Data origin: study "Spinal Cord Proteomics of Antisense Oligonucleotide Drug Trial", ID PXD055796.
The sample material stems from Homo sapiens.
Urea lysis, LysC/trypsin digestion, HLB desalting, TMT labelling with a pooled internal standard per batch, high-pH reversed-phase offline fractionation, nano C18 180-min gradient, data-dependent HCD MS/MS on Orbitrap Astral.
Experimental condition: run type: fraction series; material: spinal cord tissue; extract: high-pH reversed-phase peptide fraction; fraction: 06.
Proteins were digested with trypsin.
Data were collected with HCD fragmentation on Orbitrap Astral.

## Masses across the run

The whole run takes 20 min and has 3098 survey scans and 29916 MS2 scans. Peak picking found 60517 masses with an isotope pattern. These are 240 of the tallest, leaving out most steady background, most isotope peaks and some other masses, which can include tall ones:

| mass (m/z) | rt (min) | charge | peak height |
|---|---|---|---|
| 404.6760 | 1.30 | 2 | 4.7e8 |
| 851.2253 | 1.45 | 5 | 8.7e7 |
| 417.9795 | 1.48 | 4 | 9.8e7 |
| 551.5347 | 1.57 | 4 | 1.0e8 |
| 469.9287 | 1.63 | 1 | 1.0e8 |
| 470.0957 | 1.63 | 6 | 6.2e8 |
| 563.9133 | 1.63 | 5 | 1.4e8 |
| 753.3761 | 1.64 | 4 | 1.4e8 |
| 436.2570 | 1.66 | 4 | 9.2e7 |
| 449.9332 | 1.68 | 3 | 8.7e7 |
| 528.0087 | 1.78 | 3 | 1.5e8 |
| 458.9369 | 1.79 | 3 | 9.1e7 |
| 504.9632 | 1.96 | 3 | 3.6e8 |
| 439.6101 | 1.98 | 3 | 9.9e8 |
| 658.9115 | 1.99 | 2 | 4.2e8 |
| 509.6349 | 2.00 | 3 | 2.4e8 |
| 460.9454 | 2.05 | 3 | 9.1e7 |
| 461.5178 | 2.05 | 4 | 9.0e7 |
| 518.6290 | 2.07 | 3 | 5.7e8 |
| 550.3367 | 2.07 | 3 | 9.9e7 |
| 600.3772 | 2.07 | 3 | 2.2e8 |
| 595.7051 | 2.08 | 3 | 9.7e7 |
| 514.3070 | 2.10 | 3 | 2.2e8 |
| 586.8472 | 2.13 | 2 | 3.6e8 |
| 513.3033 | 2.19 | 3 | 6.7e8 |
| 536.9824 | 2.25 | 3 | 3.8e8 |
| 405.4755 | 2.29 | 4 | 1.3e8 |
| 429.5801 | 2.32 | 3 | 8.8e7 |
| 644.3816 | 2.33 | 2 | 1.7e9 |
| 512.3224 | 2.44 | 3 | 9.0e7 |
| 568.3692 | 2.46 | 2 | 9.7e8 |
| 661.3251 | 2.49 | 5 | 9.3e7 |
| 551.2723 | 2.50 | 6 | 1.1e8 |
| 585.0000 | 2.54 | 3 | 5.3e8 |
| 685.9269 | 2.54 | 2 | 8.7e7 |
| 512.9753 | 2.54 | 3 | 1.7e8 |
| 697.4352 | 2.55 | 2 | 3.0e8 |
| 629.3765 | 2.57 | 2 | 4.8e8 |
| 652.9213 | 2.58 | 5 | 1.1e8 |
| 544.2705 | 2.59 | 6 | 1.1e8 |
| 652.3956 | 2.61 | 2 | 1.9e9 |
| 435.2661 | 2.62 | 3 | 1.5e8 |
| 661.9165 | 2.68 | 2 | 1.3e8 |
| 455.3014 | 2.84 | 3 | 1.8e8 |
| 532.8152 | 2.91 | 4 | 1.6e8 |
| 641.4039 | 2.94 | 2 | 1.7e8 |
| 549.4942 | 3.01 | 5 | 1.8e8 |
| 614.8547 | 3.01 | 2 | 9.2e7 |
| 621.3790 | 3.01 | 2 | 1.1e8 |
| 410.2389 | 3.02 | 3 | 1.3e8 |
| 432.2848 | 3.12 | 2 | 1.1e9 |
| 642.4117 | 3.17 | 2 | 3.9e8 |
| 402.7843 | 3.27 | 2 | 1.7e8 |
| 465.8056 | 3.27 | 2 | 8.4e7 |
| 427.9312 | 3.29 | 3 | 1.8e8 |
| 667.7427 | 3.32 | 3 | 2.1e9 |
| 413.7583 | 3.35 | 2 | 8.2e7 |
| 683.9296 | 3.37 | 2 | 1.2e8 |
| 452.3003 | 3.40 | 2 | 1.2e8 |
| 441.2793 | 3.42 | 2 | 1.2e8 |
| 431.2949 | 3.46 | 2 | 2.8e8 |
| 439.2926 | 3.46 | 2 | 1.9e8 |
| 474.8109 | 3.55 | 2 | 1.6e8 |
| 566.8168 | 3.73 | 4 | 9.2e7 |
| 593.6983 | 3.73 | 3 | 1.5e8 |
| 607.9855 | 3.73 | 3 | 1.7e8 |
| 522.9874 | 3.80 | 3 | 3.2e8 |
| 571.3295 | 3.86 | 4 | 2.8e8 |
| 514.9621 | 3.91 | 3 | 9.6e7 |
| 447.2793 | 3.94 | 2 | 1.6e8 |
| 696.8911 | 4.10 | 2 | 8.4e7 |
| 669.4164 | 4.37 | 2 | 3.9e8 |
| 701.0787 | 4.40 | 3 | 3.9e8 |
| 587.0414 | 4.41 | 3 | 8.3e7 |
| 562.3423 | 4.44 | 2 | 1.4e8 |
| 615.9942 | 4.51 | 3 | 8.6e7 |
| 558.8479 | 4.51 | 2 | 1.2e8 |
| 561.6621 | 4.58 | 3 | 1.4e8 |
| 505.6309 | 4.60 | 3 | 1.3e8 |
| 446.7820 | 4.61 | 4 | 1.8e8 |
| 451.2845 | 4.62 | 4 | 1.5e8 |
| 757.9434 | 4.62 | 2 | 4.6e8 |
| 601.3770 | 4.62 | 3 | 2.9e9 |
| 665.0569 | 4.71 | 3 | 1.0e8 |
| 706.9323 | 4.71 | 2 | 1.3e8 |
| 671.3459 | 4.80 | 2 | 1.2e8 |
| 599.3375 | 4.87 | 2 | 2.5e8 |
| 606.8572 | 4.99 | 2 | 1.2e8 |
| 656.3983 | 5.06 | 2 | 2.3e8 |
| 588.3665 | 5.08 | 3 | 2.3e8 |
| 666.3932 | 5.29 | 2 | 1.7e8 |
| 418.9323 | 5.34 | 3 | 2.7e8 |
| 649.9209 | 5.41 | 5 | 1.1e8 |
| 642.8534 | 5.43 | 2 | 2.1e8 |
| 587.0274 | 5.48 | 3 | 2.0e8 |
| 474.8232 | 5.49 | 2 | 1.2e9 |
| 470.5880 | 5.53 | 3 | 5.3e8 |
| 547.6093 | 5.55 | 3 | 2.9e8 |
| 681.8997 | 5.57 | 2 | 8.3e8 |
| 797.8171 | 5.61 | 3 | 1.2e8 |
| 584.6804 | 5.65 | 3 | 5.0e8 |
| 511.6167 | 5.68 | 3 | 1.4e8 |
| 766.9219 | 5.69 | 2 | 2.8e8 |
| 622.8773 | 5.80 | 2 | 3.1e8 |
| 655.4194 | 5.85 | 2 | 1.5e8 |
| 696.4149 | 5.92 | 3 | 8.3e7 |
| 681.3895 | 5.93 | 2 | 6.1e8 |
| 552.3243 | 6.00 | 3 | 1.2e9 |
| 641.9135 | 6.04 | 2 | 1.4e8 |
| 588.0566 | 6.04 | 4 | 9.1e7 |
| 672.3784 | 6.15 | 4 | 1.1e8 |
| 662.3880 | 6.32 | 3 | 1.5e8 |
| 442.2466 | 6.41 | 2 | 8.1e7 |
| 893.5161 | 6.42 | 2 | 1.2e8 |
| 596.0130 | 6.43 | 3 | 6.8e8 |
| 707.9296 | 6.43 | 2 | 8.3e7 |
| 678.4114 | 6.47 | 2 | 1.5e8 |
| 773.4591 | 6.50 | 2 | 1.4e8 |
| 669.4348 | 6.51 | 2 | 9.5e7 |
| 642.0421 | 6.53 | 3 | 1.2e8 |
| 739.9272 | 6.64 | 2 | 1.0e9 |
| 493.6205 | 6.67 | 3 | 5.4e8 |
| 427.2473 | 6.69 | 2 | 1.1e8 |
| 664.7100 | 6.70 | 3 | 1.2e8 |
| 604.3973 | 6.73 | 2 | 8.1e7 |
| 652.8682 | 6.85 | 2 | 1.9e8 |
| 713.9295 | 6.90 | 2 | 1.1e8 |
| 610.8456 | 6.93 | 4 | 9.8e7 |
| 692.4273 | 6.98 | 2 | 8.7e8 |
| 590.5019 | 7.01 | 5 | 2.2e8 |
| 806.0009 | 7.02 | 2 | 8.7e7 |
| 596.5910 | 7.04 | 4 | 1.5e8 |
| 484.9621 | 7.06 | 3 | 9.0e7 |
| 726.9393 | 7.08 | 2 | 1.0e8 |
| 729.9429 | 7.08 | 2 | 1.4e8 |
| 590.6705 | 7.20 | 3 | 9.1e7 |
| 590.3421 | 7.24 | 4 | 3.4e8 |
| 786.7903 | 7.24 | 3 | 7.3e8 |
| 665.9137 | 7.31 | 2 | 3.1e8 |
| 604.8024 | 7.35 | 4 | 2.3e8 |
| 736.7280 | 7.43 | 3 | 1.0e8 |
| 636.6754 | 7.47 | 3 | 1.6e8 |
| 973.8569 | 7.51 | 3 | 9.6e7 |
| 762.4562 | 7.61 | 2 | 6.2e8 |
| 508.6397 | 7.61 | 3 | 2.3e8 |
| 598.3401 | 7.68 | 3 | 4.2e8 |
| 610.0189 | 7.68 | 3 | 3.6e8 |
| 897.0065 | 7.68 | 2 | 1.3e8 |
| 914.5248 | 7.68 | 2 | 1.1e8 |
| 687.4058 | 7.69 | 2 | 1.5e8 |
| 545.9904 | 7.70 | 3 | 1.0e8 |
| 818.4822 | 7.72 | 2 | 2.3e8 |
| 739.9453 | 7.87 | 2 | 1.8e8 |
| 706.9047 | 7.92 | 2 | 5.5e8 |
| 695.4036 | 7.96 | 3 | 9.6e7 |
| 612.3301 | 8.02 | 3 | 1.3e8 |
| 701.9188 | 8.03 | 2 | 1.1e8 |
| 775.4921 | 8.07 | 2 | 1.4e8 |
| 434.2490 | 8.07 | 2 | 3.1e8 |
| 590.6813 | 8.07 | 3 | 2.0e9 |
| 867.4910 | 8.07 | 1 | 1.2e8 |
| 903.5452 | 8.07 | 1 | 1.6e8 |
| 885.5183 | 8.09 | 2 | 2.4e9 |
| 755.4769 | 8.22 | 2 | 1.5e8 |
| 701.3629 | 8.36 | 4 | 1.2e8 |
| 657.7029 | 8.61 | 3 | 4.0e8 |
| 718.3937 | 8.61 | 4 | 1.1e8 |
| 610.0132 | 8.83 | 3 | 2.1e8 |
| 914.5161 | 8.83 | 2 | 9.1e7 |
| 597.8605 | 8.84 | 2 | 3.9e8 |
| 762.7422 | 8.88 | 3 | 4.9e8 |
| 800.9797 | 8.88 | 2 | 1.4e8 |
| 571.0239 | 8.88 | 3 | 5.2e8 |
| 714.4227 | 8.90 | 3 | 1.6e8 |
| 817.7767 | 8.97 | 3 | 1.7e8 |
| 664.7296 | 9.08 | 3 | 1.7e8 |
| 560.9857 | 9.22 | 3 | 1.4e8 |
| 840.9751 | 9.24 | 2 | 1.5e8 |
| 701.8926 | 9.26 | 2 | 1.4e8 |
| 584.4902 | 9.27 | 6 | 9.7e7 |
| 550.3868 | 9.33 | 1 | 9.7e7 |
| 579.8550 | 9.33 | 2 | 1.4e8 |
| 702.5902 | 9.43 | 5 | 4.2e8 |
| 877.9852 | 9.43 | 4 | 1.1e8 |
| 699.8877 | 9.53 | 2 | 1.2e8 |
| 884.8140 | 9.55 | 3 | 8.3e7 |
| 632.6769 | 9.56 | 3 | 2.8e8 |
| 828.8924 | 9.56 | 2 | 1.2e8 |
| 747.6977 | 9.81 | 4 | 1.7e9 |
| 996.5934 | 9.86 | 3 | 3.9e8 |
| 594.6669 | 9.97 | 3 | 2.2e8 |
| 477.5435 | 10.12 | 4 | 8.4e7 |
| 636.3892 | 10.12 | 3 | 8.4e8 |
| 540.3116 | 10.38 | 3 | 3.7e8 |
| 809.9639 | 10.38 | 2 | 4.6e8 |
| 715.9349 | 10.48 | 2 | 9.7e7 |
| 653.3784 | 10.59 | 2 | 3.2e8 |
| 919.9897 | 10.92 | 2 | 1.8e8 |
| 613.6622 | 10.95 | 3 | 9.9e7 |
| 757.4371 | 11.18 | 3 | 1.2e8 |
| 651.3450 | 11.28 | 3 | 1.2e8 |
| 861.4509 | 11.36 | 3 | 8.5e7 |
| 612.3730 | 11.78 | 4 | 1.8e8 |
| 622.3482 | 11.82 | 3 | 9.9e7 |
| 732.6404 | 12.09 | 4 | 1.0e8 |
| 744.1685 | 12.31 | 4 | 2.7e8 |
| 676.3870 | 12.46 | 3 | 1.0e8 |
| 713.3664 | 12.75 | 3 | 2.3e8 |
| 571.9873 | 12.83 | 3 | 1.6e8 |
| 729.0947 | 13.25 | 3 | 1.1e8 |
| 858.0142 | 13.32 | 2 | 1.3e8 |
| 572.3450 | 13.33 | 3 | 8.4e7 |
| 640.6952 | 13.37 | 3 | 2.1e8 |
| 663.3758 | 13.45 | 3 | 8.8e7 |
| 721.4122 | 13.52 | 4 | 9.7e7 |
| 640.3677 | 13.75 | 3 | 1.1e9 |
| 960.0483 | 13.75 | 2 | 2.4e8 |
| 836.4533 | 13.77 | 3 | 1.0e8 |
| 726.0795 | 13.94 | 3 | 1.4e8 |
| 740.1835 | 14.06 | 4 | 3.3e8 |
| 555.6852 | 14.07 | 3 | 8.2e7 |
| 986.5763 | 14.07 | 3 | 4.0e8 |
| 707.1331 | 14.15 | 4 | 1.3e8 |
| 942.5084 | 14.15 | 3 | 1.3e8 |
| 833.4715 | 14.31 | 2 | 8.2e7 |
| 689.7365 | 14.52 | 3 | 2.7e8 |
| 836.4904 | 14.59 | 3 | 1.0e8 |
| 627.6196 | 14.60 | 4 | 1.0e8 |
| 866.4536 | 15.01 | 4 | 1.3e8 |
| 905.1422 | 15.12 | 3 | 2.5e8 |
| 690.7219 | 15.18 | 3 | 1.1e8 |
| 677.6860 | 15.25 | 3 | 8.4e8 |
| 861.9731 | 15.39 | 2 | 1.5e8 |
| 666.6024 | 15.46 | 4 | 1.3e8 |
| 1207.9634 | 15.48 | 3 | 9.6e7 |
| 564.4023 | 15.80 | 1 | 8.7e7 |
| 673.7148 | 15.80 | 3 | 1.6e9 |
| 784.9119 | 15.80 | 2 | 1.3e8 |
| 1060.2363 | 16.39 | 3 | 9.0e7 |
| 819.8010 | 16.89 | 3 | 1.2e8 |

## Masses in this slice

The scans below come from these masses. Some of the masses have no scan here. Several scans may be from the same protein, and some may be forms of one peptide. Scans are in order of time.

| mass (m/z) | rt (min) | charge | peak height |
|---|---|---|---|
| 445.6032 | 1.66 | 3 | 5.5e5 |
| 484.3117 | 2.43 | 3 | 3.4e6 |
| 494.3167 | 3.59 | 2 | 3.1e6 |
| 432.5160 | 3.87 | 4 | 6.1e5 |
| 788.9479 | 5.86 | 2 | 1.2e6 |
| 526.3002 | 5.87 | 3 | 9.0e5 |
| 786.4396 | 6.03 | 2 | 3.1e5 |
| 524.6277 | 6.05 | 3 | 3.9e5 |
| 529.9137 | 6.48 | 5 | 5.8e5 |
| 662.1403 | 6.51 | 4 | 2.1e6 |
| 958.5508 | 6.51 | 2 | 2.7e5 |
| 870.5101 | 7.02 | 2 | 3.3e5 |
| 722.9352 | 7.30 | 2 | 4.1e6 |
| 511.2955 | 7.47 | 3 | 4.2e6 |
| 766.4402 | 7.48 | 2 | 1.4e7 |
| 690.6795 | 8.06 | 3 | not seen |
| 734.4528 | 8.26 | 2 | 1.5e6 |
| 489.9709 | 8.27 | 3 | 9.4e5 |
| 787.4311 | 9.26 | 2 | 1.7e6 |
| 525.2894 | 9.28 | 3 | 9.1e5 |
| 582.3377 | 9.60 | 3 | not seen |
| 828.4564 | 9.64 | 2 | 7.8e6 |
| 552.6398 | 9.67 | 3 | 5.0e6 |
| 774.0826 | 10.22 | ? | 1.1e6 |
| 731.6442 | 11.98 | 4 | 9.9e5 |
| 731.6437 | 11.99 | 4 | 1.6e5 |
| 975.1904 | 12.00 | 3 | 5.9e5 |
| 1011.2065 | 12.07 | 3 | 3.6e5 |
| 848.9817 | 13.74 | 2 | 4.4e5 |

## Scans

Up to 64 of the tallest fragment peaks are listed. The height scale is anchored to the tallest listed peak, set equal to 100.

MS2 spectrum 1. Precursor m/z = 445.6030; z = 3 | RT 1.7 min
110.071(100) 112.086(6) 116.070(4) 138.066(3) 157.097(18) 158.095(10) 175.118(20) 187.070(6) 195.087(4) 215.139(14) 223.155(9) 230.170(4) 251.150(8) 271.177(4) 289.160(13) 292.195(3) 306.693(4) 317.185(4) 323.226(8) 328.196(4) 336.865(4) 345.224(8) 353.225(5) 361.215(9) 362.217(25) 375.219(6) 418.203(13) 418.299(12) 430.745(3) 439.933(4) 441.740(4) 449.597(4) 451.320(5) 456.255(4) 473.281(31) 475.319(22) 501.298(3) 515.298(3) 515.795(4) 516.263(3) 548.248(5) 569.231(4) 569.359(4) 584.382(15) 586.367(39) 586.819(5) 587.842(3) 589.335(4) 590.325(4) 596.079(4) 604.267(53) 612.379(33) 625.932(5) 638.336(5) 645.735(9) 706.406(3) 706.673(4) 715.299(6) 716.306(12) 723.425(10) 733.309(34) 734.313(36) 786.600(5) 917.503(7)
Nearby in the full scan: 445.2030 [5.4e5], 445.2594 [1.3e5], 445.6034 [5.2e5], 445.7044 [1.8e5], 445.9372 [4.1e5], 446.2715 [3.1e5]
Assignment: [TMTpro]-LGHHLQGLR (near certain, 99%)
Source protein: Vacuolar protein sorting-associated protein 51 homolog (VPS51, Q9UID3)
Interpreted peaks:
| m/z | ion |
|---|---|
| 175.118 | y1+ +R |
| 345.224 | y3+ +GL |
| 473.281 | y4+ +Q |
| 586.367 | y5+ +L |
| 723.425 | y6+ +H |
| 362.217 | y6++ |
| 430.745 | y7++ +H |
| 917.503 | y8+ +G |
| 418.299 | b1+ +[TMTpro]-L |
| 475.319 | b2+ +G |
| 612.379 | b3+ +H |
| 306.693 | b3++ |
| 375.219 | b4++ +H |
| 158.095 | y1-NH3+ |
| 271.177 | y2-NH3+ |
| 328.196 | y3-NH3+ |
| 456.255 | y4-NH3+ |
| 515.298 | b7-H2O++ |
| 515.795 | b7-NH3++ |
| 584.382 | a3+ |
| 195.087 | int(GH) |
| 223.155 | int(HL-CO) |
| 251.150 | int(HL) |
| 110.071 | immonium H |
| 112.086 | immonium R-NH3 |

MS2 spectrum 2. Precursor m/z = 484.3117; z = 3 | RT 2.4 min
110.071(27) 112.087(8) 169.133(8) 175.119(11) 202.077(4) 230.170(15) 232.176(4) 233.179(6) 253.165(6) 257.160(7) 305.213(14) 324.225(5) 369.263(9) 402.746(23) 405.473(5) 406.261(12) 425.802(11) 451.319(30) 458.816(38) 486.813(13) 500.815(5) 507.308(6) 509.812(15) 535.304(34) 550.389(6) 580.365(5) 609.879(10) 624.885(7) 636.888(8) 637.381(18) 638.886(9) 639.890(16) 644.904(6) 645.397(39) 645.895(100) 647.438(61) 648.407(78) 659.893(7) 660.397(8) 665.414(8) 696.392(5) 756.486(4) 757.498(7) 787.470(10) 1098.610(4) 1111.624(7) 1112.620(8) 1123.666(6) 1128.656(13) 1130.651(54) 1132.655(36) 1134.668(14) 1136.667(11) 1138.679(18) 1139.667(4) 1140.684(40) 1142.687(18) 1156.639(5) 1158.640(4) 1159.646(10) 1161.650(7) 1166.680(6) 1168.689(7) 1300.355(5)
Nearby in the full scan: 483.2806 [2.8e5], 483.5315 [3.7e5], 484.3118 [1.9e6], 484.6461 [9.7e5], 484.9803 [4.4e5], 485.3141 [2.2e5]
Assignment: [TMTpro]-TELRPVK[TMTpro] (very likely, 95%)
Source protein: Inositol 1,4,5-trisphosphate-gated calcium channel ITPR3 (ITPR3, Q14573)
Interpreted peaks:
| m/z | ion |
|---|---|
| 451.319 | y1+ +K[TMTpro] |
| 550.389 | y2+ +V |
| 647.438 | y3+ +P |
| 324.225 | y3++ |
| 458.816 | y5++ +LR |
| 406.261 | b1+ +[TMTpro]-T |
| 535.304 | b2+ +E |
| 402.746 | b4++ +LR |
| 500.815 | b6++ +PV |
| 787.470 | b4-NH3+ |
| 507.308 | a2+ |
| 112.087 | immonium R-NH3 |
| 305.213 | intact tag |

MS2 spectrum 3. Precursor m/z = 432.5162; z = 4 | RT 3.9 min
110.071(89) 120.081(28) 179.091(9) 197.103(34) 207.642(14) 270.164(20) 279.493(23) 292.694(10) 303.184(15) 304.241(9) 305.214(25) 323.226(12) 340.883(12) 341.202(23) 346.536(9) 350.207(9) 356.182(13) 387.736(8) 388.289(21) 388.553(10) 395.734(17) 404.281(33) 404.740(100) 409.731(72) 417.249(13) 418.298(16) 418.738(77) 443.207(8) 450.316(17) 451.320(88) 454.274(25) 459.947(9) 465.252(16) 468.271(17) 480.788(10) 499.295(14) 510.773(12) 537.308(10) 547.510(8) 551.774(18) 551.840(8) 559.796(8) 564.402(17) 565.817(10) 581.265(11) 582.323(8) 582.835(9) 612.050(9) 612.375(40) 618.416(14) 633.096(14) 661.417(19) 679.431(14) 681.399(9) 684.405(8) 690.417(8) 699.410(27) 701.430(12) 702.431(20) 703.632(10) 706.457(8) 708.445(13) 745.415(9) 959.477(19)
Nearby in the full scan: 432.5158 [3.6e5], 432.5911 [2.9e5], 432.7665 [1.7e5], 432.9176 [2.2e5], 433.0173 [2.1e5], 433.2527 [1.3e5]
Assignment: [TMTpro]-HGISHVIDLK[TMTpro] (near certain, 99%)
Source protein: FERM and PDZ domain-containing protein 3 (FRMPD3, Q5JV73)
Interpreted peaks:
| m/z | ion |
|---|---|
| 451.320 | y1+ +K[TMTpro] |
| 564.402 | y2+ +L |
| 679.431 | y3+ +D |
| 499.295 | b2+ +[TMTpro]-HG |
| 612.375 | b3+ +I |
| 699.410 | b4+ +S |
| 350.207 | b4++ |
| 418.738 | b5++ +H |
| 279.493 | b5+++ |
| 468.271 | b6++ +V |
| 582.323 | b8++ +ID |
| 388.553 | b8+++ |
| 661.417 | y3-H2O+ |
| 681.399 | b4-H2O+ |
| 341.202 | b4-H2O++ |
| 409.731 | b5-H2O++ |
| 110.071 | immonium H |
| 305.214 | intact tag |

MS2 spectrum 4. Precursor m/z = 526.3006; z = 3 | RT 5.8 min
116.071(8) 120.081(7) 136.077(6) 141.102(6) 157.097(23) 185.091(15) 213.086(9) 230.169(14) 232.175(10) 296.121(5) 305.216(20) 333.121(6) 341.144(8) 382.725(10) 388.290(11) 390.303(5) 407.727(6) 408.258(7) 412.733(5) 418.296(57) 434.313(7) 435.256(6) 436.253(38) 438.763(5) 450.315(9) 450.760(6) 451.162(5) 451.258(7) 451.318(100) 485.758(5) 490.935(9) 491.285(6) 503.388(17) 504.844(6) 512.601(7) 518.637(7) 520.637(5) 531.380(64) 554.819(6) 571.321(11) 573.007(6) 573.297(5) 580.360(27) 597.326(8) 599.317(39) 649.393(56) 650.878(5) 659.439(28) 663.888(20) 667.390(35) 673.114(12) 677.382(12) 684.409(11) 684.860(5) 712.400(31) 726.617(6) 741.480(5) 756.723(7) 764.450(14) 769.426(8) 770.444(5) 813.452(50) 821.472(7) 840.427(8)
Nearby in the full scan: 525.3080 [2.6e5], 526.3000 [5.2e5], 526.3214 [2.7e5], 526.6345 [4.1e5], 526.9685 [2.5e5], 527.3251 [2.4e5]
Assignment: [TMTpro]-MYLTPSEK[TMTpro] (near certain, 99%)
Source protein: Cytoplasmic FMR1-interacting protein 1 (CYFIP1, Q7L576) (or a close relative)
Interpreted peaks:
| m/z | ion |
|---|---|
| 451.318 | y1+ +K[TMTpro] |
| 580.360 | y2+ +E |
| 667.390 | y3+ +S |
| 764.450 | y4+ +P |
| 382.725 | y4++ |
| 571.321 | y7++ +YLT |
| 436.253 | b1+ +[TMTpro]-M |
| 599.317 | b2+ +Y |
| 712.400 | b3+ +L |
| 813.452 | b4+ +T |
| 408.258 | a1+ |
| 684.409 | a3+ |
| 157.097 | int(PS-CO) |
| 185.091 | int(PS) |
| 136.077 | immonium Y |
| 305.216 | intact tag |

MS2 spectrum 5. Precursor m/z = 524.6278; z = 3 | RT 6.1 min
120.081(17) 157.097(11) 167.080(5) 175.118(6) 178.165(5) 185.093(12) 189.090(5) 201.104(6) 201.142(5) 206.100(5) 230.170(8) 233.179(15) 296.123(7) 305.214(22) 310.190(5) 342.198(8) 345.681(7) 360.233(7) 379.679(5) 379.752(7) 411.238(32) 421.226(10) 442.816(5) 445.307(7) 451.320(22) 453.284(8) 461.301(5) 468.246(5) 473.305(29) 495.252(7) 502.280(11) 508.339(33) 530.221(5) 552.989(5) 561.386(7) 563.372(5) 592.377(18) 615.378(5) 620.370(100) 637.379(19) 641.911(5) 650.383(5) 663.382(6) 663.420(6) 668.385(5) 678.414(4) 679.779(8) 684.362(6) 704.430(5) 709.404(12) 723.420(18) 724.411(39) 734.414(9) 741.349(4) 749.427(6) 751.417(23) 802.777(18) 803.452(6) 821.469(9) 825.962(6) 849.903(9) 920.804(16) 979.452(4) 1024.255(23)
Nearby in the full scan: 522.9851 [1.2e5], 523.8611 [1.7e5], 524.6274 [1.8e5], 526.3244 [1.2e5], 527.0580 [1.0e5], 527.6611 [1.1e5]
Assignment: [TMTpro]-PAFMPSEGK[TMTpro] (near certain, 99%)
Source protein: Alpha-actinin-2 (ACTN2, P35609) (or a close relative)
Interpreted peaks:
| m/z | ion |
|---|---|
| 451.320 | y1+ +K[TMTpro] |
| 508.339 | y2+ +G |
| 637.379 | y3+ +E |
| 724.411 | y4+ +S |
| 821.469 | y5+ +P |
| 411.238 | y5++ |
| 473.305 | b2+ +[TMTpro]-PA |
| 620.370 | b3+ +F |
| 751.417 | b4+ +M |
| 310.190 | y3-H2O++ |
| 803.452 | y5-H2O+ |
| 468.246 | y6-NH3++ |
| 445.307 | a2+ |
| 592.377 | a3+ |
| 723.420 | a4+ |
| 157.097 | int(PS-CO) |
| 167.080 | int(PS-H2O) |
| 185.093 | int(PS) |
| 120.081 | immonium F |
| 305.214 | intact tag |

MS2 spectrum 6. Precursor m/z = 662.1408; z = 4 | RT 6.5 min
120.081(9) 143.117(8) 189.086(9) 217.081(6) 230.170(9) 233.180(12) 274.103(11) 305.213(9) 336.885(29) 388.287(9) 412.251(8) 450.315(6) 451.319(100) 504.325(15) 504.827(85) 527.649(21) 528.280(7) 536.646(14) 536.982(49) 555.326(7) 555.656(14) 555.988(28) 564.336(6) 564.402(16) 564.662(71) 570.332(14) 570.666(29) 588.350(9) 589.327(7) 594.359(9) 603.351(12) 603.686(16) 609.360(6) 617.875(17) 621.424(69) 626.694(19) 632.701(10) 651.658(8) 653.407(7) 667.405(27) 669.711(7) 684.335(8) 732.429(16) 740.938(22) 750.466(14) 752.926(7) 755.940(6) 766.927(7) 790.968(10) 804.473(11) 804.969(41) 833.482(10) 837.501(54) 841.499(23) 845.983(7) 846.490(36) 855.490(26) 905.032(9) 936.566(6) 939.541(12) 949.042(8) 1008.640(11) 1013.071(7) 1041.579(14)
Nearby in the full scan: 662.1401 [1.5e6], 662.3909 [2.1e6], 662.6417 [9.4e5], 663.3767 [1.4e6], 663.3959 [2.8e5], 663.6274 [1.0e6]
Assignment: [TMTpro]-RK[TMTpro]DPEVFQTVSEGLK[TMTpro] (near certain, 99%)
Source protein: EH domain-containing protein 3 (EHD3, Q9NZN3)
Interpreted peaks:
| m/z | ion |
|---|---|
| 451.319 | y1+ +K[TMTpro] |
| 564.402 | y2+ +L |
| 621.424 | y3+ +G |
| 750.466 | y4+ +E |
| 837.501 | y5+ +S |
| 936.566 | y6+ +V |
| 1008.640 | b3+ +[TMTpro]-RK[TMTpro]D |
| 504.827 | b3++ |
| 336.885 | b3+++ |
| 617.875 | b5++ +PE |
| 412.251 | b5+++ |
| 667.405 | b6++ +V |
| 740.938 | b7++ +F |
| 804.969 | b8++ +Q |
| 536.982 | b8+++ |
| 855.490 | b9++ +T |
| 570.666 | b9+++ |
| 905.032 | b10++ +V |
| 603.686 | b10+++ |
| 632.701 | b11+++ +S |
| 1013.071 | b12++ +E |
| 1041.579 | b13++ +G |
| 609.360 | b5-NH3++ |
| 846.490 | b9-H2O++ |
| 939.541 | b11-H2O++ |
| 189.086 | int(SE-CO) |
| 217.081 | int(SE) |
| 274.103 | int(SEG) |
| 120.081 | immonium F |
| 305.213 | intact tag |

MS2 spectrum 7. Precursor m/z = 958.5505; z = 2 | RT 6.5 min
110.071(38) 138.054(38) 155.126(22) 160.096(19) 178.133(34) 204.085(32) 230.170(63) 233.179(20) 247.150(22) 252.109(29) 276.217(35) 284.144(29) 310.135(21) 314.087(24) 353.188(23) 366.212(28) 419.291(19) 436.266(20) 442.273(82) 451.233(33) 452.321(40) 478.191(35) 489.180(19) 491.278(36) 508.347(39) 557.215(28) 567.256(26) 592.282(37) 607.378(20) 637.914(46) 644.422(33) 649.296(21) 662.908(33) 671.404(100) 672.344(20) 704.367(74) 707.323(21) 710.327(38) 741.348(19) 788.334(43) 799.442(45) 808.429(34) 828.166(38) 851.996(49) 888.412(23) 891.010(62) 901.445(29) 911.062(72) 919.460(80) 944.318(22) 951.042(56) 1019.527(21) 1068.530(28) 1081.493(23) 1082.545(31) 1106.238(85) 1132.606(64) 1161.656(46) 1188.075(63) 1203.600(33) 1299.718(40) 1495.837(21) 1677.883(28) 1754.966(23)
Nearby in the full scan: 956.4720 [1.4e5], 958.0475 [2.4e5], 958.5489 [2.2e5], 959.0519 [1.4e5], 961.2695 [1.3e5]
Assignment: [TMTpro]-HFDSQVIIYGK[TMTpro] via the M+1 peak (near certain, 98%)
Source protein: Phosphatidylinositol-3-phosphatase SAC1 (SACM1L, Q9NTJ5)
Interpreted peaks:
| m/z | ion |
|---|---|
| 508.347 | y2+ +GK[TMTpro] |
| 671.404 | y3+ +Y |
| 442.273 | b1+ +[TMTpro]-H |
| 704.367 | b3+ +FD |
| 919.460 | b5+ +SQ |
| 901.445 | b5-H2O+ |
| 451.233 | b5-H2O++ |
| 478.191 | int(FDSQ) |
| 110.071 | immonium H |

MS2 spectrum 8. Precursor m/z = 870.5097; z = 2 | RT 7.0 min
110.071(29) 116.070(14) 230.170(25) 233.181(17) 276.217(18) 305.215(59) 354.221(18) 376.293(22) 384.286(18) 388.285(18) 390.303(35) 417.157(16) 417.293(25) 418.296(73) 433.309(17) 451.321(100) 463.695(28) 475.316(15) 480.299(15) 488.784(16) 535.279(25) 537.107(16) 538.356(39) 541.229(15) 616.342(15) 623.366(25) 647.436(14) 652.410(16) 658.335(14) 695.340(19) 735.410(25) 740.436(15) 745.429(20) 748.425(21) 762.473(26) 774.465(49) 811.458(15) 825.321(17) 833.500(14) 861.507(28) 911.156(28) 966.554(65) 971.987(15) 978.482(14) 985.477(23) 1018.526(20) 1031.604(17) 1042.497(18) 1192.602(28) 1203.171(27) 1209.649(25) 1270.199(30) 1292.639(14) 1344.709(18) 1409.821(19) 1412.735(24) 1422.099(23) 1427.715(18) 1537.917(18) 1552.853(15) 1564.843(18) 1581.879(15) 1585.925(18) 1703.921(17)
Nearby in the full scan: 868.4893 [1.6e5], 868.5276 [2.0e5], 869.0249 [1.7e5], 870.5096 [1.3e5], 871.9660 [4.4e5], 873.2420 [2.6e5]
Assignment: [TMTpro]-LLQDSLGGNSK[TMTpro] (near certain, 99%)
Source protein: Kinesin-like protein KIF3A (KIF3A, Q9Y496)
Interpreted peaks:
| m/z | ion |
|---|---|
| 451.321 | y1+ +K[TMTpro] |
| 538.356 | y2+ +S |
| 966.554 | y7+ |
| 1209.649 | y9+ +QD |
| 418.296 | b1+ +[TMTpro]-L |
| 774.465 | b4+ +LQD |
| 861.507 | b5+ +S |
| 1031.604 | b7+ +LG |
| 433.309 | y1-H2O+ |
| 748.425 | y5-H2O+ |
| 1192.602 | y9-NH3+ |
| 390.303 | a1+ |
| 833.500 | a5+ |
| 305.215 | intact tag |

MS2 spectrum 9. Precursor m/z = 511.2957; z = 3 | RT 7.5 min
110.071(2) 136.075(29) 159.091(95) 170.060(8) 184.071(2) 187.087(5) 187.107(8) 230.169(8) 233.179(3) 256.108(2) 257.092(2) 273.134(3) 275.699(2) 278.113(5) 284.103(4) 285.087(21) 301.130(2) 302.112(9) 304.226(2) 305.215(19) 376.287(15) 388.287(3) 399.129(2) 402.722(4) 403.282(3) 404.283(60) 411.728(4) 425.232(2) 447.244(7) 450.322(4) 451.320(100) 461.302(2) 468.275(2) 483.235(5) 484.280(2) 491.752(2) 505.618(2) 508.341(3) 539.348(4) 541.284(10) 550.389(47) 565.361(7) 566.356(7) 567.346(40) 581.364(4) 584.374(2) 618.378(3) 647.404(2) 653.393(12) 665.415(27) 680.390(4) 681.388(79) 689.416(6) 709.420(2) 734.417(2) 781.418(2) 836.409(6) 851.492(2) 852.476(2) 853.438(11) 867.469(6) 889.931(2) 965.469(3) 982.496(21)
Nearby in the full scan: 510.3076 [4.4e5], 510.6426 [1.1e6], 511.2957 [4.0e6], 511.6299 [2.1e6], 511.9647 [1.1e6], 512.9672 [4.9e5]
Assignment: [TMTpro]-VYNWDVK[TMTpro] (near certain, 99%)
Source protein: Prefoldin subunit 3 (VBP1, P61758)
Interpreted peaks:
| m/z | ion |
|---|---|
| 451.320 | y1+ +K[TMTpro] |
| 550.389 | y2+ +V |
| 275.699 | y2++ |
| 665.415 | y3+ +D |
| 851.492 | y4+ +W |
| 404.283 | b1+ +[TMTpro]-V |
| 567.346 | b2+ +Y |
| 681.388 | b3+ +N |
| 867.469 | b4+ +W |
| 982.496 | b5+ +D |
| 647.404 | y3-H2O+ |
| 965.469 | b5-NH3+ |
| 376.287 | a1+ |
| 539.348 | a2+ |
| 653.393 | a3+ |
| 505.618 | p-NH3+++ |
| 273.134 | int(NW-CO) |
| 278.113 | int(YN) |
| 301.130 | int(NW) |
| 302.112 | int(WD) |
| 136.075 | immonium Y |
| 159.091 | immonium W |
| 305.215 | intact tag |

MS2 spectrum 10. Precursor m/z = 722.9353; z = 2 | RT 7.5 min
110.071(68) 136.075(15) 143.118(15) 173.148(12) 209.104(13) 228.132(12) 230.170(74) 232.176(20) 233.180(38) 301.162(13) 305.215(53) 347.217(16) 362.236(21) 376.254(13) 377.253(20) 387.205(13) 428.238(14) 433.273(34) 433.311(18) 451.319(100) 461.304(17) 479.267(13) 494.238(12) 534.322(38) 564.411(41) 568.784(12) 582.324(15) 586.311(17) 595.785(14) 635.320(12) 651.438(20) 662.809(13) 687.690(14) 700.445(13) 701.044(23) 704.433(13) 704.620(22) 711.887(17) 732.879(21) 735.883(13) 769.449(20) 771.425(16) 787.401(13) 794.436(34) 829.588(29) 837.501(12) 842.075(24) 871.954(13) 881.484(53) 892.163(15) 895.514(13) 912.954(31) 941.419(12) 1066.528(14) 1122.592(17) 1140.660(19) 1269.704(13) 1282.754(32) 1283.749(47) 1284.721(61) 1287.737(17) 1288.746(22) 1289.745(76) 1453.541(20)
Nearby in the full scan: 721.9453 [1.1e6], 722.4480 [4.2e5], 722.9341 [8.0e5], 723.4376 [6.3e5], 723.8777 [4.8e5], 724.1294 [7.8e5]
Assignment: [TMTpro]-GVFDASLK[TMTpro] (near certain, 99%)
Source protein: Transmembrane protein 245 (TMEM245, Q9H330)
Interpreted peaks:
| m/z | ion |
|---|---|
| 451.319 | y1+ +K[TMTpro] |
| 564.411 | y2+ +L |
| 651.438 | y3+ +S |
| 837.501 | y5+ +DA |
| 362.236 | b1+ +[TMTpro]-G |
| 461.304 | b2+ +V |
| 794.436 | b5+ +FDA |
| 433.311 | a2+ |
| 305.215 | intact tag |

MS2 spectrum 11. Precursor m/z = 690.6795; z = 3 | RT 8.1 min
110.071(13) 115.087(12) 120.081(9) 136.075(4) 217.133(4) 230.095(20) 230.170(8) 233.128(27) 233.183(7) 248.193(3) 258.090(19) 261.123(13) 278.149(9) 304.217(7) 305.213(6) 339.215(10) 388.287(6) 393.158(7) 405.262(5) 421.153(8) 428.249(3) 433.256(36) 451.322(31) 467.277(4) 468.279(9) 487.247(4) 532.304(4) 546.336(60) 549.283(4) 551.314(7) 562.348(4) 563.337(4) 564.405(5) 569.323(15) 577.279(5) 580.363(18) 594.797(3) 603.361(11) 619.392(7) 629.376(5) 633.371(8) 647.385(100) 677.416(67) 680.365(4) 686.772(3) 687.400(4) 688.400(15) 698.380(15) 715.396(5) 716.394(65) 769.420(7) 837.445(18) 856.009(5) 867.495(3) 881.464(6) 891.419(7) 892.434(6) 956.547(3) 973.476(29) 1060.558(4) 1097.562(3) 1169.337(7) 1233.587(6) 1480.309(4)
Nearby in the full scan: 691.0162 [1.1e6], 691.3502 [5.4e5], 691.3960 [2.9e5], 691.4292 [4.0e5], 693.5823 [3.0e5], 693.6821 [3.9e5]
Assignment: [TMTpro]-YTFPC[Carbamidomethyl]PYC[Carbamidomethyl]PEK[TMTpro] (near certain, 99%)
Source protein: E3 ubiquitin-protein ligase RNF114 (RNF114, Q9Y508)
Interpreted peaks:
| m/z | ion |
|---|---|
| 451.322 | y1+ +K[TMTpro] |
| 580.363 | y2+ +E |
| 677.416 | y3+ +P |
| 339.215 | y3++ |
| 837.445 | y4+ +C[Carbamidomethyl] |
| 1097.562 | y6+ +PY |
| 549.283 | y6++ |
| 468.279 | b1+ +[TMTpro]-Y |
| 569.323 | b2+ +T |
| 716.394 | b3+ +F |
| 973.476 | b5+ +PC[Carbamidomethyl] |
| 1233.587 | b7+ +PY |
| 562.348 | y2-H2O+ |
| 563.337 | y2-NH3+ |
| 551.314 | b2-H2O+ |
| 698.380 | b3-H2O+ |
| 688.400 | a3+ |
| 230.095 | int(PC[Carbamidomethyl]-CO) |
| 233.128 | int(PY-CO) |
| 258.090 | int(PC[Carbamidomethyl]) |
| 261.123 | int(PY) |
| 421.153 | int(C[Carbamidomethyl]PY) |
| 120.081 | immonium F |
| 136.075 | immonium Y |
| 305.213 | intact tag |

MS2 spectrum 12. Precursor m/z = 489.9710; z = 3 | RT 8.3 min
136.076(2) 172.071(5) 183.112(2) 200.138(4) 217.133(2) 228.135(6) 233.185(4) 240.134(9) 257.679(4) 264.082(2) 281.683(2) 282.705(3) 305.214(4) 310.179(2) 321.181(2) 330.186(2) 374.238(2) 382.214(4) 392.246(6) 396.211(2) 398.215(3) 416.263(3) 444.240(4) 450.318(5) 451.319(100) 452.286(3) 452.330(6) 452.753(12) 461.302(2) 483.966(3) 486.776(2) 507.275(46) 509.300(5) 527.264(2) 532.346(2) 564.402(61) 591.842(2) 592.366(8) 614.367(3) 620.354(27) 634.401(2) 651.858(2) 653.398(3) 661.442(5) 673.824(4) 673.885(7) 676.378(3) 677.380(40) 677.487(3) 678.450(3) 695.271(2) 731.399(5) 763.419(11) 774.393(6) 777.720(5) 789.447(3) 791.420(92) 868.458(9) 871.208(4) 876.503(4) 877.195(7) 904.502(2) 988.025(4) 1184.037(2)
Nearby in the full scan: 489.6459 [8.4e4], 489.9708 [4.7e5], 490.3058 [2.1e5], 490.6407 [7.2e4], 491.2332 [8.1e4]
Assignment: [TMTpro]-SDLGNLLK[TMTpro] (near certain, 99%)
Source protein: UDP-N-acetylglucosamine--peptide N-acetylglucosaminyltransferase 110 kDa subunit (OGT, O15294)
Interpreted peaks:
| m/z | ion |
|---|---|
| 451.319 | y1+ +K[TMTpro] |
| 564.402 | y2+ +L |
| 282.705 | y2++ |
| 677.487 | y3+ +L |
| 392.246 | b1+ +[TMTpro]-S |
| 507.275 | b2+ +D |
| 620.354 | b3+ +L |
| 677.380 | b4+ +G |
| 791.420 | b5+ +N |
| 904.502 | b6+ +L |
| 416.263 | y5-NH3++ |
| 774.393 | b5-NH3+ |
| 592.366 | a3+ |
| 876.503 | a6+ |
| 483.966 | p-H2O+++ |
| 172.071 | int(GN) |
| 200.138 | int(NL-CO) |
| 228.135 | int(NL) |
| 305.214 | intact tag |

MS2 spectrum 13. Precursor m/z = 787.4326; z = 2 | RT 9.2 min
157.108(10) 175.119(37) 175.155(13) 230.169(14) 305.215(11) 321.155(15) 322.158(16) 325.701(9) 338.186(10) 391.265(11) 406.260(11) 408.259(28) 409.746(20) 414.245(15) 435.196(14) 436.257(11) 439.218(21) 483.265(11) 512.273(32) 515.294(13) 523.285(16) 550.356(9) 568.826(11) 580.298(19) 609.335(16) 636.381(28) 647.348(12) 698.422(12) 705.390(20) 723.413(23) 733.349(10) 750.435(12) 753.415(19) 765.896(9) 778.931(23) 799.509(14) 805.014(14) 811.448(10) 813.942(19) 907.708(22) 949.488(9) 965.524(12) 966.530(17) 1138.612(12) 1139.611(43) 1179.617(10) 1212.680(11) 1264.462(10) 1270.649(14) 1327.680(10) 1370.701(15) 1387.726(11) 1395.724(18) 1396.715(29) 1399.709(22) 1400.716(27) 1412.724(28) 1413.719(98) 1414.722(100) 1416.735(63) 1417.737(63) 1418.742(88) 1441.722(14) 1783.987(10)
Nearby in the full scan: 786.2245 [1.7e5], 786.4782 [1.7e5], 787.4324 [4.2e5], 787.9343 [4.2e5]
Assignment: [TMTpro]-MSLSLEVATYR (near certain, 99%)
Source protein: Nestin (NES, P48681)
Interpreted peaks:
| m/z | ion |
|---|---|
| 175.119 | y1+ +R |
| 338.186 | y2+ +Y |
| 609.335 | y5+ +VAT |
| 1138.612 | y10+ |
| 436.257 | b1+ +[TMTpro]-M |
| 523.285 | b2+ +S |
| 636.381 | b3+ +L |
| 723.413 | b4+ +S |
| 965.524 | b6+ +LE |
| 157.108 | y1-H2O+ |
| 321.155 | y2-NH3+ |
| 705.390 | b4-H2O+ |
| 408.259 | a1+ |
| 778.931 | p-NH3++ |
| 305.215 | intact tag |

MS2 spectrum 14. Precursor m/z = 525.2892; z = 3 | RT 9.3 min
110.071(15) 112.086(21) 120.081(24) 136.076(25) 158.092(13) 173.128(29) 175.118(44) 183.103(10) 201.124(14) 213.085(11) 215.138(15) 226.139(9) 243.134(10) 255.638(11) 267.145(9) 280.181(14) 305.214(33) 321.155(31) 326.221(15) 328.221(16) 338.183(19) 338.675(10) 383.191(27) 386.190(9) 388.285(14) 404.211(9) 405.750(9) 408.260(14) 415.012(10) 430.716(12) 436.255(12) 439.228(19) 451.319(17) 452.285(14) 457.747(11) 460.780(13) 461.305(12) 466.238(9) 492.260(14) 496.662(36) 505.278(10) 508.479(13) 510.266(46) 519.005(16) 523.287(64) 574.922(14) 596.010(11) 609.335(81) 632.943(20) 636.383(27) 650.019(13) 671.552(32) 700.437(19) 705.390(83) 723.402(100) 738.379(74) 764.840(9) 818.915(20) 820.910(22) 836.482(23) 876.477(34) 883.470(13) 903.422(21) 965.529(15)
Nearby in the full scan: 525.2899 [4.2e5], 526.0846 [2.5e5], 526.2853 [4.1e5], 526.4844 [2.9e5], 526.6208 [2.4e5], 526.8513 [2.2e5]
The same neutral mass as scan 13, in a different charge state and at about the same time. Recurring here: scan 13's b1+, b2+, b4+, b6+, y1+, y2+ and y5+.
Assignment: [TMTpro]-MSLSLEVATYR (near certain, 99%)
Source protein: Nestin (NES, P48681)
Interpreted peaks:
| m/z | ion |
|---|---|
| 175.118 | y1+ +R |
| 338.183 | y2+ +Y |
| 439.228 | y3+ +T |
| 510.266 | y4+ +A |
| 255.638 | y4++ |
| 609.335 | y5+ +V |
| 738.379 | y6+ +E |
| 436.255 | b1+ +[TMTpro]-M |
| 523.287 | b2+ +S |
| 723.402 | b4+ +LS |
| 836.482 | b5+ +L |
| 965.529 | b6+ +E |
| 158.092 | y1-NH3+ |
| 321.155 | y2-NH3+ |
| 492.260 | y4-H2O+ |
| 505.278 | b2-H2O+ |
| 705.390 | b4-H2O+ |
| 408.260 | a1+ |
| 173.128 | int(SL-CO) |
| 201.124 | int(SL) |
| 215.138 | int(LE-CO) |
| 243.134 | int(LE) |
| 112.086 | immonium R-NH3 |
| 136.076 | immonium Y |
| 305.214 | intact tag |

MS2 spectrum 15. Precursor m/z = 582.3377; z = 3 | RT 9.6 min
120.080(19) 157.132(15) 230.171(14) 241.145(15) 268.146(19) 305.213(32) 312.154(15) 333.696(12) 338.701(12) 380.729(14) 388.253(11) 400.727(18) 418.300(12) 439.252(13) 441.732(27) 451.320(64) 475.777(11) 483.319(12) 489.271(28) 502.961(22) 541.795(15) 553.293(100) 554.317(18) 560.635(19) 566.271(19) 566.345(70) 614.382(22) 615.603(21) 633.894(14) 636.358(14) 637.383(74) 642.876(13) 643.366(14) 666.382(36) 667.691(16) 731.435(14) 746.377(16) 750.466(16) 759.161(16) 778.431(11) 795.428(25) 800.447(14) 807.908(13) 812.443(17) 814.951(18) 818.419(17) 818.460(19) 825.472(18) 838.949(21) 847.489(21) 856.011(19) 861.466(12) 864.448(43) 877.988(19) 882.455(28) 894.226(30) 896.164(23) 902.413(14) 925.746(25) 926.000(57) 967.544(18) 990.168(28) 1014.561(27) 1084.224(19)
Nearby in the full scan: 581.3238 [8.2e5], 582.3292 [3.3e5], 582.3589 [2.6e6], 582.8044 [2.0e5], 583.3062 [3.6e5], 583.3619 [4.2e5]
Assignment: [TMTpro]-TM[Oxidation]LESLIADK[TMTpro] (near certain, 99%)
Source protein: Cytoplasmic FMR1-interacting protein 1 (CYFIP1, Q7L576) (or a close relative)
Interpreted peaks:
| m/z | ion |
|---|---|
| 451.320 | y1+ +K[TMTpro] |
| 566.345 | y2+ +D |
| 637.383 | y3+ +A |
| 750.466 | y4+ +I |
| 553.293 | b2+ +[TMTpro]-TM[Oxidation] |
| 666.382 | b3+ +L |
| 795.428 | b4+ +E |
| 882.455 | b5+ +S |
| 818.460 | b5-CH4SO+ |
| 864.448 | b5-H2O+ |
| 305.213 | intact tag |

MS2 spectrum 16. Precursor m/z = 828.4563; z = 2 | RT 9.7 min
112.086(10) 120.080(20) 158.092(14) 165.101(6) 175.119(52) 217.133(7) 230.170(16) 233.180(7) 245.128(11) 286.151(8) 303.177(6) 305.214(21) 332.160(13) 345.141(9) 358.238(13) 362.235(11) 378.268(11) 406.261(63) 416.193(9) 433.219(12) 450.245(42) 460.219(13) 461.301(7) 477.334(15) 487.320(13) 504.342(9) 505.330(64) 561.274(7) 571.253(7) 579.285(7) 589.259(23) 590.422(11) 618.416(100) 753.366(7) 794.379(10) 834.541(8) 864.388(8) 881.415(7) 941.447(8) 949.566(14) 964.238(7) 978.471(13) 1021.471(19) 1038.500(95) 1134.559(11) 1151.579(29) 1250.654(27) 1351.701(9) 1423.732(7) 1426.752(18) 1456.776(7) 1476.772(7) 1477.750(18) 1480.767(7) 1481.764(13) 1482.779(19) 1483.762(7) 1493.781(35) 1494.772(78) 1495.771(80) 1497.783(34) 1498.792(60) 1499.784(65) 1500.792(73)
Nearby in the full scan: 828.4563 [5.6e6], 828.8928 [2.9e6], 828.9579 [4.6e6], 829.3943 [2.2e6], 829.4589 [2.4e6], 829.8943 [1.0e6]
Assignment: [TMTpro]-TVLPFSQEFQR (near certain, 99%)
Source protein: Cytoplasmic FMR1-interacting protein 1 (CYFIP1, Q7L576)
Interpreted peaks:
| m/z | ion |
|---|---|
| 175.119 | y1+ +R |
| 303.177 | y2+ +Q |
| 450.245 | y3+ +F |
| 579.285 | y4+ +E |
| 794.379 | y6+ +SQ |
| 941.447 | y7+ +F |
| 1038.500 | y8+ +P |
| 1151.579 | y9+ +L |
| 1250.654 | y10+ +V |
| 406.261 | b1+ +[TMTpro]-T |
| 505.330 | b2+ +V |
| 618.416 | b3+ +L |
| 949.566 | b6+ +PFS |
| 158.092 | y1-NH3+ |
| 286.151 | y2-NH3+ |
| 433.219 | y3-NH3+ |
| 561.274 | y4-H2O+ |
| 1021.471 | y8-NH3+ |
| 1134.559 | y9-NH3+ |
| 487.320 | b2-H2O+ |
| 378.268 | a1+ |
| 477.334 | a2+ |
| 590.422 | a3+ |
| 217.133 | int(PF-CO) |
| 245.128 | int(PF) |
| 332.160 | int(PFS) |
| 345.141 | int(SQE) |
| 460.219 | int(PFSQ) |
| 589.259 | int(PFSQE) |
| 112.086 | immonium R-NH3 |
| 120.080 | immonium F |
| 305.214 | intact tag |

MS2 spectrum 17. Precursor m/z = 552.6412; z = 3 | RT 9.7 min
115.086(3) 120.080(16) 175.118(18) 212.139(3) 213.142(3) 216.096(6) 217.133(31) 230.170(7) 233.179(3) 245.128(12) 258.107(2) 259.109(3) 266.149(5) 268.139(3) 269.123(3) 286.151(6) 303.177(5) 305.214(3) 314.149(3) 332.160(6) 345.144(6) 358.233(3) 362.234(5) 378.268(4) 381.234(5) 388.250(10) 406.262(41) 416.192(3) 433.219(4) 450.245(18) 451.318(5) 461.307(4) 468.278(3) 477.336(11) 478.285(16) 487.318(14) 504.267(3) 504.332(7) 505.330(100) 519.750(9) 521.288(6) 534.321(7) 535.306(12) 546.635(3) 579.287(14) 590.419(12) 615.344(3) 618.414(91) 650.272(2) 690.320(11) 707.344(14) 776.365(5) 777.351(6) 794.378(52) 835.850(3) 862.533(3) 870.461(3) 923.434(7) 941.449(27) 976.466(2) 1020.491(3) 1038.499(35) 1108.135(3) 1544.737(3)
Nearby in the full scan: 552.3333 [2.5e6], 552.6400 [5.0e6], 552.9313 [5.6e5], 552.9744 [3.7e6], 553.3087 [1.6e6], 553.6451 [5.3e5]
Same neutral mass as scan 16, at another charge and at about the same time. Recurring here: scan 16's b3+, y1+, y2+, y3+, y4+, y6+, y7+ and y8+.
Assignment: [TMTpro]-TVLPFSQEFQR (near certain, 99%)
Source protein: Cytoplasmic FMR1-interacting protein 1 (CYFIP1, Q7L576)
Interpreted peaks:
| m/z | ion |
|---|---|
| 175.118 | y1+ +R |
| 303.177 | y2+ +Q |
| 450.245 | y3+ +F |
| 579.287 | y4+ +E |
| 707.344 | y5+ +Q |
| 794.378 | y6+ +S |
| 941.449 | y7+ +F |
| 1038.499 | y8+ +P |
| 519.750 | y8++ |
| 406.262 | b1+ +[TMTpro]-T |
| 505.330 | b2+ +V |
| 618.414 | b3+ +L |
| 862.533 | b5+ +PF |
| 286.151 | y2-NH3+ |
| 433.219 | y3-NH3+ |
| 690.320 | y5-NH3+ |
| 776.365 | y6-H2O+ |
| 777.351 | y6-NH3+ |
| 923.434 | y7-H2O+ |
| 1020.491 | y8-H2O+ |
| 487.318 | b2-H2O+ |
| 378.268 | a1+ |
| 477.336 | a2+ |
| 590.419 | a3+ |
| 546.635 | p-H2O+++ |
| 216.096 | int(SQ) |
| 217.133 | int(PF-CO) |
| 245.128 | int(PF) |
| 258.107 | int(QE) |
| 314.149 | int(PFS-H2O) |
| 332.160 | int(PFS) |
| 120.080 | immonium F |
| 305.214 | intact tag |

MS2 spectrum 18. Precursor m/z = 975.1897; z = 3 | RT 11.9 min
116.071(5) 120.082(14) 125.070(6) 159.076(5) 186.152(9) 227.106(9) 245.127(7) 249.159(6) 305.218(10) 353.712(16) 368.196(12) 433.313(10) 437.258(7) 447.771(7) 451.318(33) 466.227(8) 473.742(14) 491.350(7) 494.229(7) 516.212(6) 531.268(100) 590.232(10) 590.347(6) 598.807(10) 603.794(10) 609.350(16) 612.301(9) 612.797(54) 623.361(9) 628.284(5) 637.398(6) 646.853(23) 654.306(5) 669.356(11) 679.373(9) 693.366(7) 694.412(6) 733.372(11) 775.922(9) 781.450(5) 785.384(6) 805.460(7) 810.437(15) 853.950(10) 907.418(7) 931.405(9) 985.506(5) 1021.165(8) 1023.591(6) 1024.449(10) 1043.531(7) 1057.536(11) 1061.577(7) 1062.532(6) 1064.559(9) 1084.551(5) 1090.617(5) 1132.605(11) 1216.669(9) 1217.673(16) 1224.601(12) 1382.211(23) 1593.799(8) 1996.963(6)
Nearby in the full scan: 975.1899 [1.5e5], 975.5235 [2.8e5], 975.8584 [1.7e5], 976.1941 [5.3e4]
Assignment: [TMTpro]-TFAADHNYLQQLPPEIGSWK[TMTpro] (near certain, 99%)
Source protein: Erbin (ERBIN, Q96RT1)
Interpreted peaks:
| m/z | ion |
|---|---|
| 451.318 | y1+ +K[TMTpro] |
| 637.398 | y2+ +W |
| 781.450 | y4+ +GS |
| 447.771 | y5++ +I |
| 1023.591 | y6+ +E |
| 1217.673 | y8+ +PP |
| 609.350 | y8++ |
| 810.437 | b5+ |
| 531.268 | b7++ +HN |
| 1224.601 | b8+ +Y |
| 612.797 | b8++ |
| 669.356 | b9++ +L |
| 733.372 | b10++ +Q |
| 1593.799 | b11+ +Q |
| 853.950 | b12++ +L |
| 353.712 | y3-H2O++ |
| 1043.531 | b7-H2O+ |
| 603.794 | b8-H2O++ |
| 120.082 | immonium F |

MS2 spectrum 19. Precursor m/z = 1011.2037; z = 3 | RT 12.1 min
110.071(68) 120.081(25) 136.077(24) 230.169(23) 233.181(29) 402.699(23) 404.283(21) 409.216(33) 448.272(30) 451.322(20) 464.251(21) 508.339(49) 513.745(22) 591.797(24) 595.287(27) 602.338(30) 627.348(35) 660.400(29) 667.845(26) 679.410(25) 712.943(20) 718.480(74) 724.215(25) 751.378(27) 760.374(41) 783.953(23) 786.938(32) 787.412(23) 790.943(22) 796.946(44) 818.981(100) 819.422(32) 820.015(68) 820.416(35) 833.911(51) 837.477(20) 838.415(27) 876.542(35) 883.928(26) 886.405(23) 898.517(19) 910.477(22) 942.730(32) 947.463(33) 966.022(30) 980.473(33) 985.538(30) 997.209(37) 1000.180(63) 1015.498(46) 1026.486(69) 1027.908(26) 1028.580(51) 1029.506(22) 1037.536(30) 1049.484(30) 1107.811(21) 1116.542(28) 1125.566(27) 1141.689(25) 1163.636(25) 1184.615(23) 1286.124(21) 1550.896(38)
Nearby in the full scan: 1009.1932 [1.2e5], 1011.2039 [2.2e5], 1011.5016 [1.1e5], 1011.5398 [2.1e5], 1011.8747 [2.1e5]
Assignment: [TMTpro]-AANLYASSPHSDFLDYVSAPIGK[TMTpro] (very likely, 90%)
Source protein: Hydroxyacid-oxoacid transhydrogenase, mitochondrial (ADHFE1, Q8IWW8)
Interpreted peaks:
| m/z | ion |
|---|---|
| 451.322 | y1+ +K[TMTpro] |
| 508.339 | y2+ +G |
| 718.480 | y4+ +PI |
| 876.542 | y6+ +SA |
| 627.348 | y9++ +DYV |
| 837.477 | b5+ |
| 947.463 | b15++ |
| 110.071 | immonium H |
| 120.081 | immonium F |
| 136.077 | immonium Y |

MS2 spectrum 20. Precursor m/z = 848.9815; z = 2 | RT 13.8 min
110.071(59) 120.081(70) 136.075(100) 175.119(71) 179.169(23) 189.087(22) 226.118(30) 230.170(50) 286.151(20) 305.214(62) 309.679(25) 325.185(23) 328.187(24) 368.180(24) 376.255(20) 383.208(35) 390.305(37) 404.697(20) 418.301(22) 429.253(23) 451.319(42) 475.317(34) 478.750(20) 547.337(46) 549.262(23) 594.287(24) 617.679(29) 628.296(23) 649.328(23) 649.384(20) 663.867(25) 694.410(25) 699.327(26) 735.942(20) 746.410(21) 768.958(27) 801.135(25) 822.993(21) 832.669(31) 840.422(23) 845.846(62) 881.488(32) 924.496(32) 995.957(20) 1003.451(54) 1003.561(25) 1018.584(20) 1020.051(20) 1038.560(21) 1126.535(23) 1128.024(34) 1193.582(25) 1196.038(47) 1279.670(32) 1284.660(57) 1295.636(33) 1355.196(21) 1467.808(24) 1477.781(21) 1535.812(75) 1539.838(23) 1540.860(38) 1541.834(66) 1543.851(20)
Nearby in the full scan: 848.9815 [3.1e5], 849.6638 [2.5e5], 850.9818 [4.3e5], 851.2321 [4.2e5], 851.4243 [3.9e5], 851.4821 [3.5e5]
Assignment: [TMTpro]-LEFPQVLYLDR (near certain, 98%)
Source protein: Ubiquitin carboxyl-terminal hydrolase 25 (USP25, Q9UHP3)
Interpreted peaks:
| m/z | ion |
|---|---|
| 175.119 | y1+ +R |
| 1003.561 | y8+ |
| 1279.670 | y10+ +EF |
| 418.301 | b1+ +[TMTpro]-L |
| 547.337 | b2+ +E |
| 694.410 | b3+ +F |
| 1018.584 | b6+ +PQV |
| 549.262 | y4-NH3+ |
| 390.305 | a1+ |
| 325.185 | int(PQV) |
| 120.081 | immonium F |
| 136.075 | immonium Y |
| 305.214 | intact tag |

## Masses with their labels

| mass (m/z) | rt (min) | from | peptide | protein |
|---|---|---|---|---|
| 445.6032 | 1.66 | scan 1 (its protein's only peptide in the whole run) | [TMTpro]-LGHHLQGLR | VPS51 (rests on one peptide) |
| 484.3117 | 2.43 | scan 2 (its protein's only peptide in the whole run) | [TMTpro]-TELRPVK[TMTpro] | ITPR3 (rests on one peptide) |
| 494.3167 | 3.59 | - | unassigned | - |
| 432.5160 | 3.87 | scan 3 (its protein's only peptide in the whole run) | [TMTpro]-HGISHVIDLK[TMTpro] | FRMPD3 (rests on one peptide) |
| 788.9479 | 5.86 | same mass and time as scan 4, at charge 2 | [TMTpro]-MYLTPSEK[TMTpro] | CYFIP1 (or a close relative) |
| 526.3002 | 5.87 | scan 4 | [TMTpro]-MYLTPSEK[TMTpro] | CYFIP1 (or a close relative) |
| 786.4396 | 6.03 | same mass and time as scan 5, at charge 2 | [TMTpro]-PAFMPSEGK[TMTpro] | ACTN2 (or a close relative) |
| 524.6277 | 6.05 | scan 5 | [TMTpro]-PAFMPSEGK[TMTpro] | ACTN2 (or a close relative) |
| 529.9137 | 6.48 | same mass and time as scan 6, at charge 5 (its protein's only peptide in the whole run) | [TMTpro]-RK[TMTpro]DPEVFQTVSEGLK[TMTpro] | EHD3 (rests on one peptide) |
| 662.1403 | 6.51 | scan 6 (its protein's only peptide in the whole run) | [TMTpro]-RK[TMTpro]DPEVFQTVSEGLK[TMTpro] | EHD3 (rests on one peptide) |
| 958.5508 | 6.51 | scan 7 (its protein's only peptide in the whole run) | [TMTpro]-HFDSQVIIYGK[TMTpro] via the M+1 peak | SACM1L (rests on one peptide) |
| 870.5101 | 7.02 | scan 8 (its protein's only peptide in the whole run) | [TMTpro]-LLQDSLGGNSK[TMTpro] | KIF3A (rests on one peptide) |
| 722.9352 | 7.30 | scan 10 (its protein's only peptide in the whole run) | [TMTpro]-GVFDASLK[TMTpro] | TMEM245 (rests on one peptide) |
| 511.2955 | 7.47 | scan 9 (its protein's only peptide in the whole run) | [TMTpro]-VYNWDVK[TMTpro] | VBP1 (rests on one peptide) |
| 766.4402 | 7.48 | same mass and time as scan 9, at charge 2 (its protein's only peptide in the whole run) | [TMTpro]-VYNWDVK[TMTpro] | VBP1 (rests on one peptide) |
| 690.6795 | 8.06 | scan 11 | [TMTpro]-YTFPC[Carbamidomethyl]PYC[Carbamidomethyl]PEK[TMTpro] | RNF114 |
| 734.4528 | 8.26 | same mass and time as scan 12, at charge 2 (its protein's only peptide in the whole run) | [TMTpro]-SDLGNLLK[TMTpro] | OGT (rests on one peptide) |
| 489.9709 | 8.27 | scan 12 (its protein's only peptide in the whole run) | [TMTpro]-SDLGNLLK[TMTpro] | OGT (rests on one peptide) |
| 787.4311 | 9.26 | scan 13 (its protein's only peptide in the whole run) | [TMTpro]-MSLSLEVATYR | NES (rests on one peptide) |
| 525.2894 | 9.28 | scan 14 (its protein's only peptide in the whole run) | [TMTpro]-MSLSLEVATYR | NES (rests on one peptide) |
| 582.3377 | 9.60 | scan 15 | [TMTpro]-TM[Oxidation]LESLIADK[TMTpro] | CYFIP1 (or a close relative) |
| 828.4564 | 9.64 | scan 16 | [TMTpro]-TVLPFSQEFQR | CYFIP1 |
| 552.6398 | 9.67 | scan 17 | [TMTpro]-TVLPFSQEFQR | CYFIP1 |
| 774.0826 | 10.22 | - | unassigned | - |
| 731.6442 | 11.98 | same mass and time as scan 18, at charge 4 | [TMTpro]-TFAADHNYLQQLPPEIGSWK[TMTpro] | ERBIN |
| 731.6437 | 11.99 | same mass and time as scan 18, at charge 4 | [TMTpro]-TFAADHNYLQQLPPEIGSWK[TMTpro] | ERBIN |
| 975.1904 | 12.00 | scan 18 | [TMTpro]-TFAADHNYLQQLPPEIGSWK[TMTpro] | ERBIN |
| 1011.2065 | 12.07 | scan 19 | [TMTpro]-AANLYASSPHSDFLDYVSAPIGK[TMTpro] | ADHFE1 |
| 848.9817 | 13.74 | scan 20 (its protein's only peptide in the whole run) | [TMTpro]-LEFPQVLYLDR | USP25 (rests on one peptide) |

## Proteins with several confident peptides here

- Scans 4, 15, 16 and 17: 3 peptides of Cytoplasmic FMR1-interacting protein 1 (CYFIP1, Q7L576). These scans cover residues 253-260, 564-573 and 867-877 of its 1253 residues. 2 of the peptides could also come from a close relative.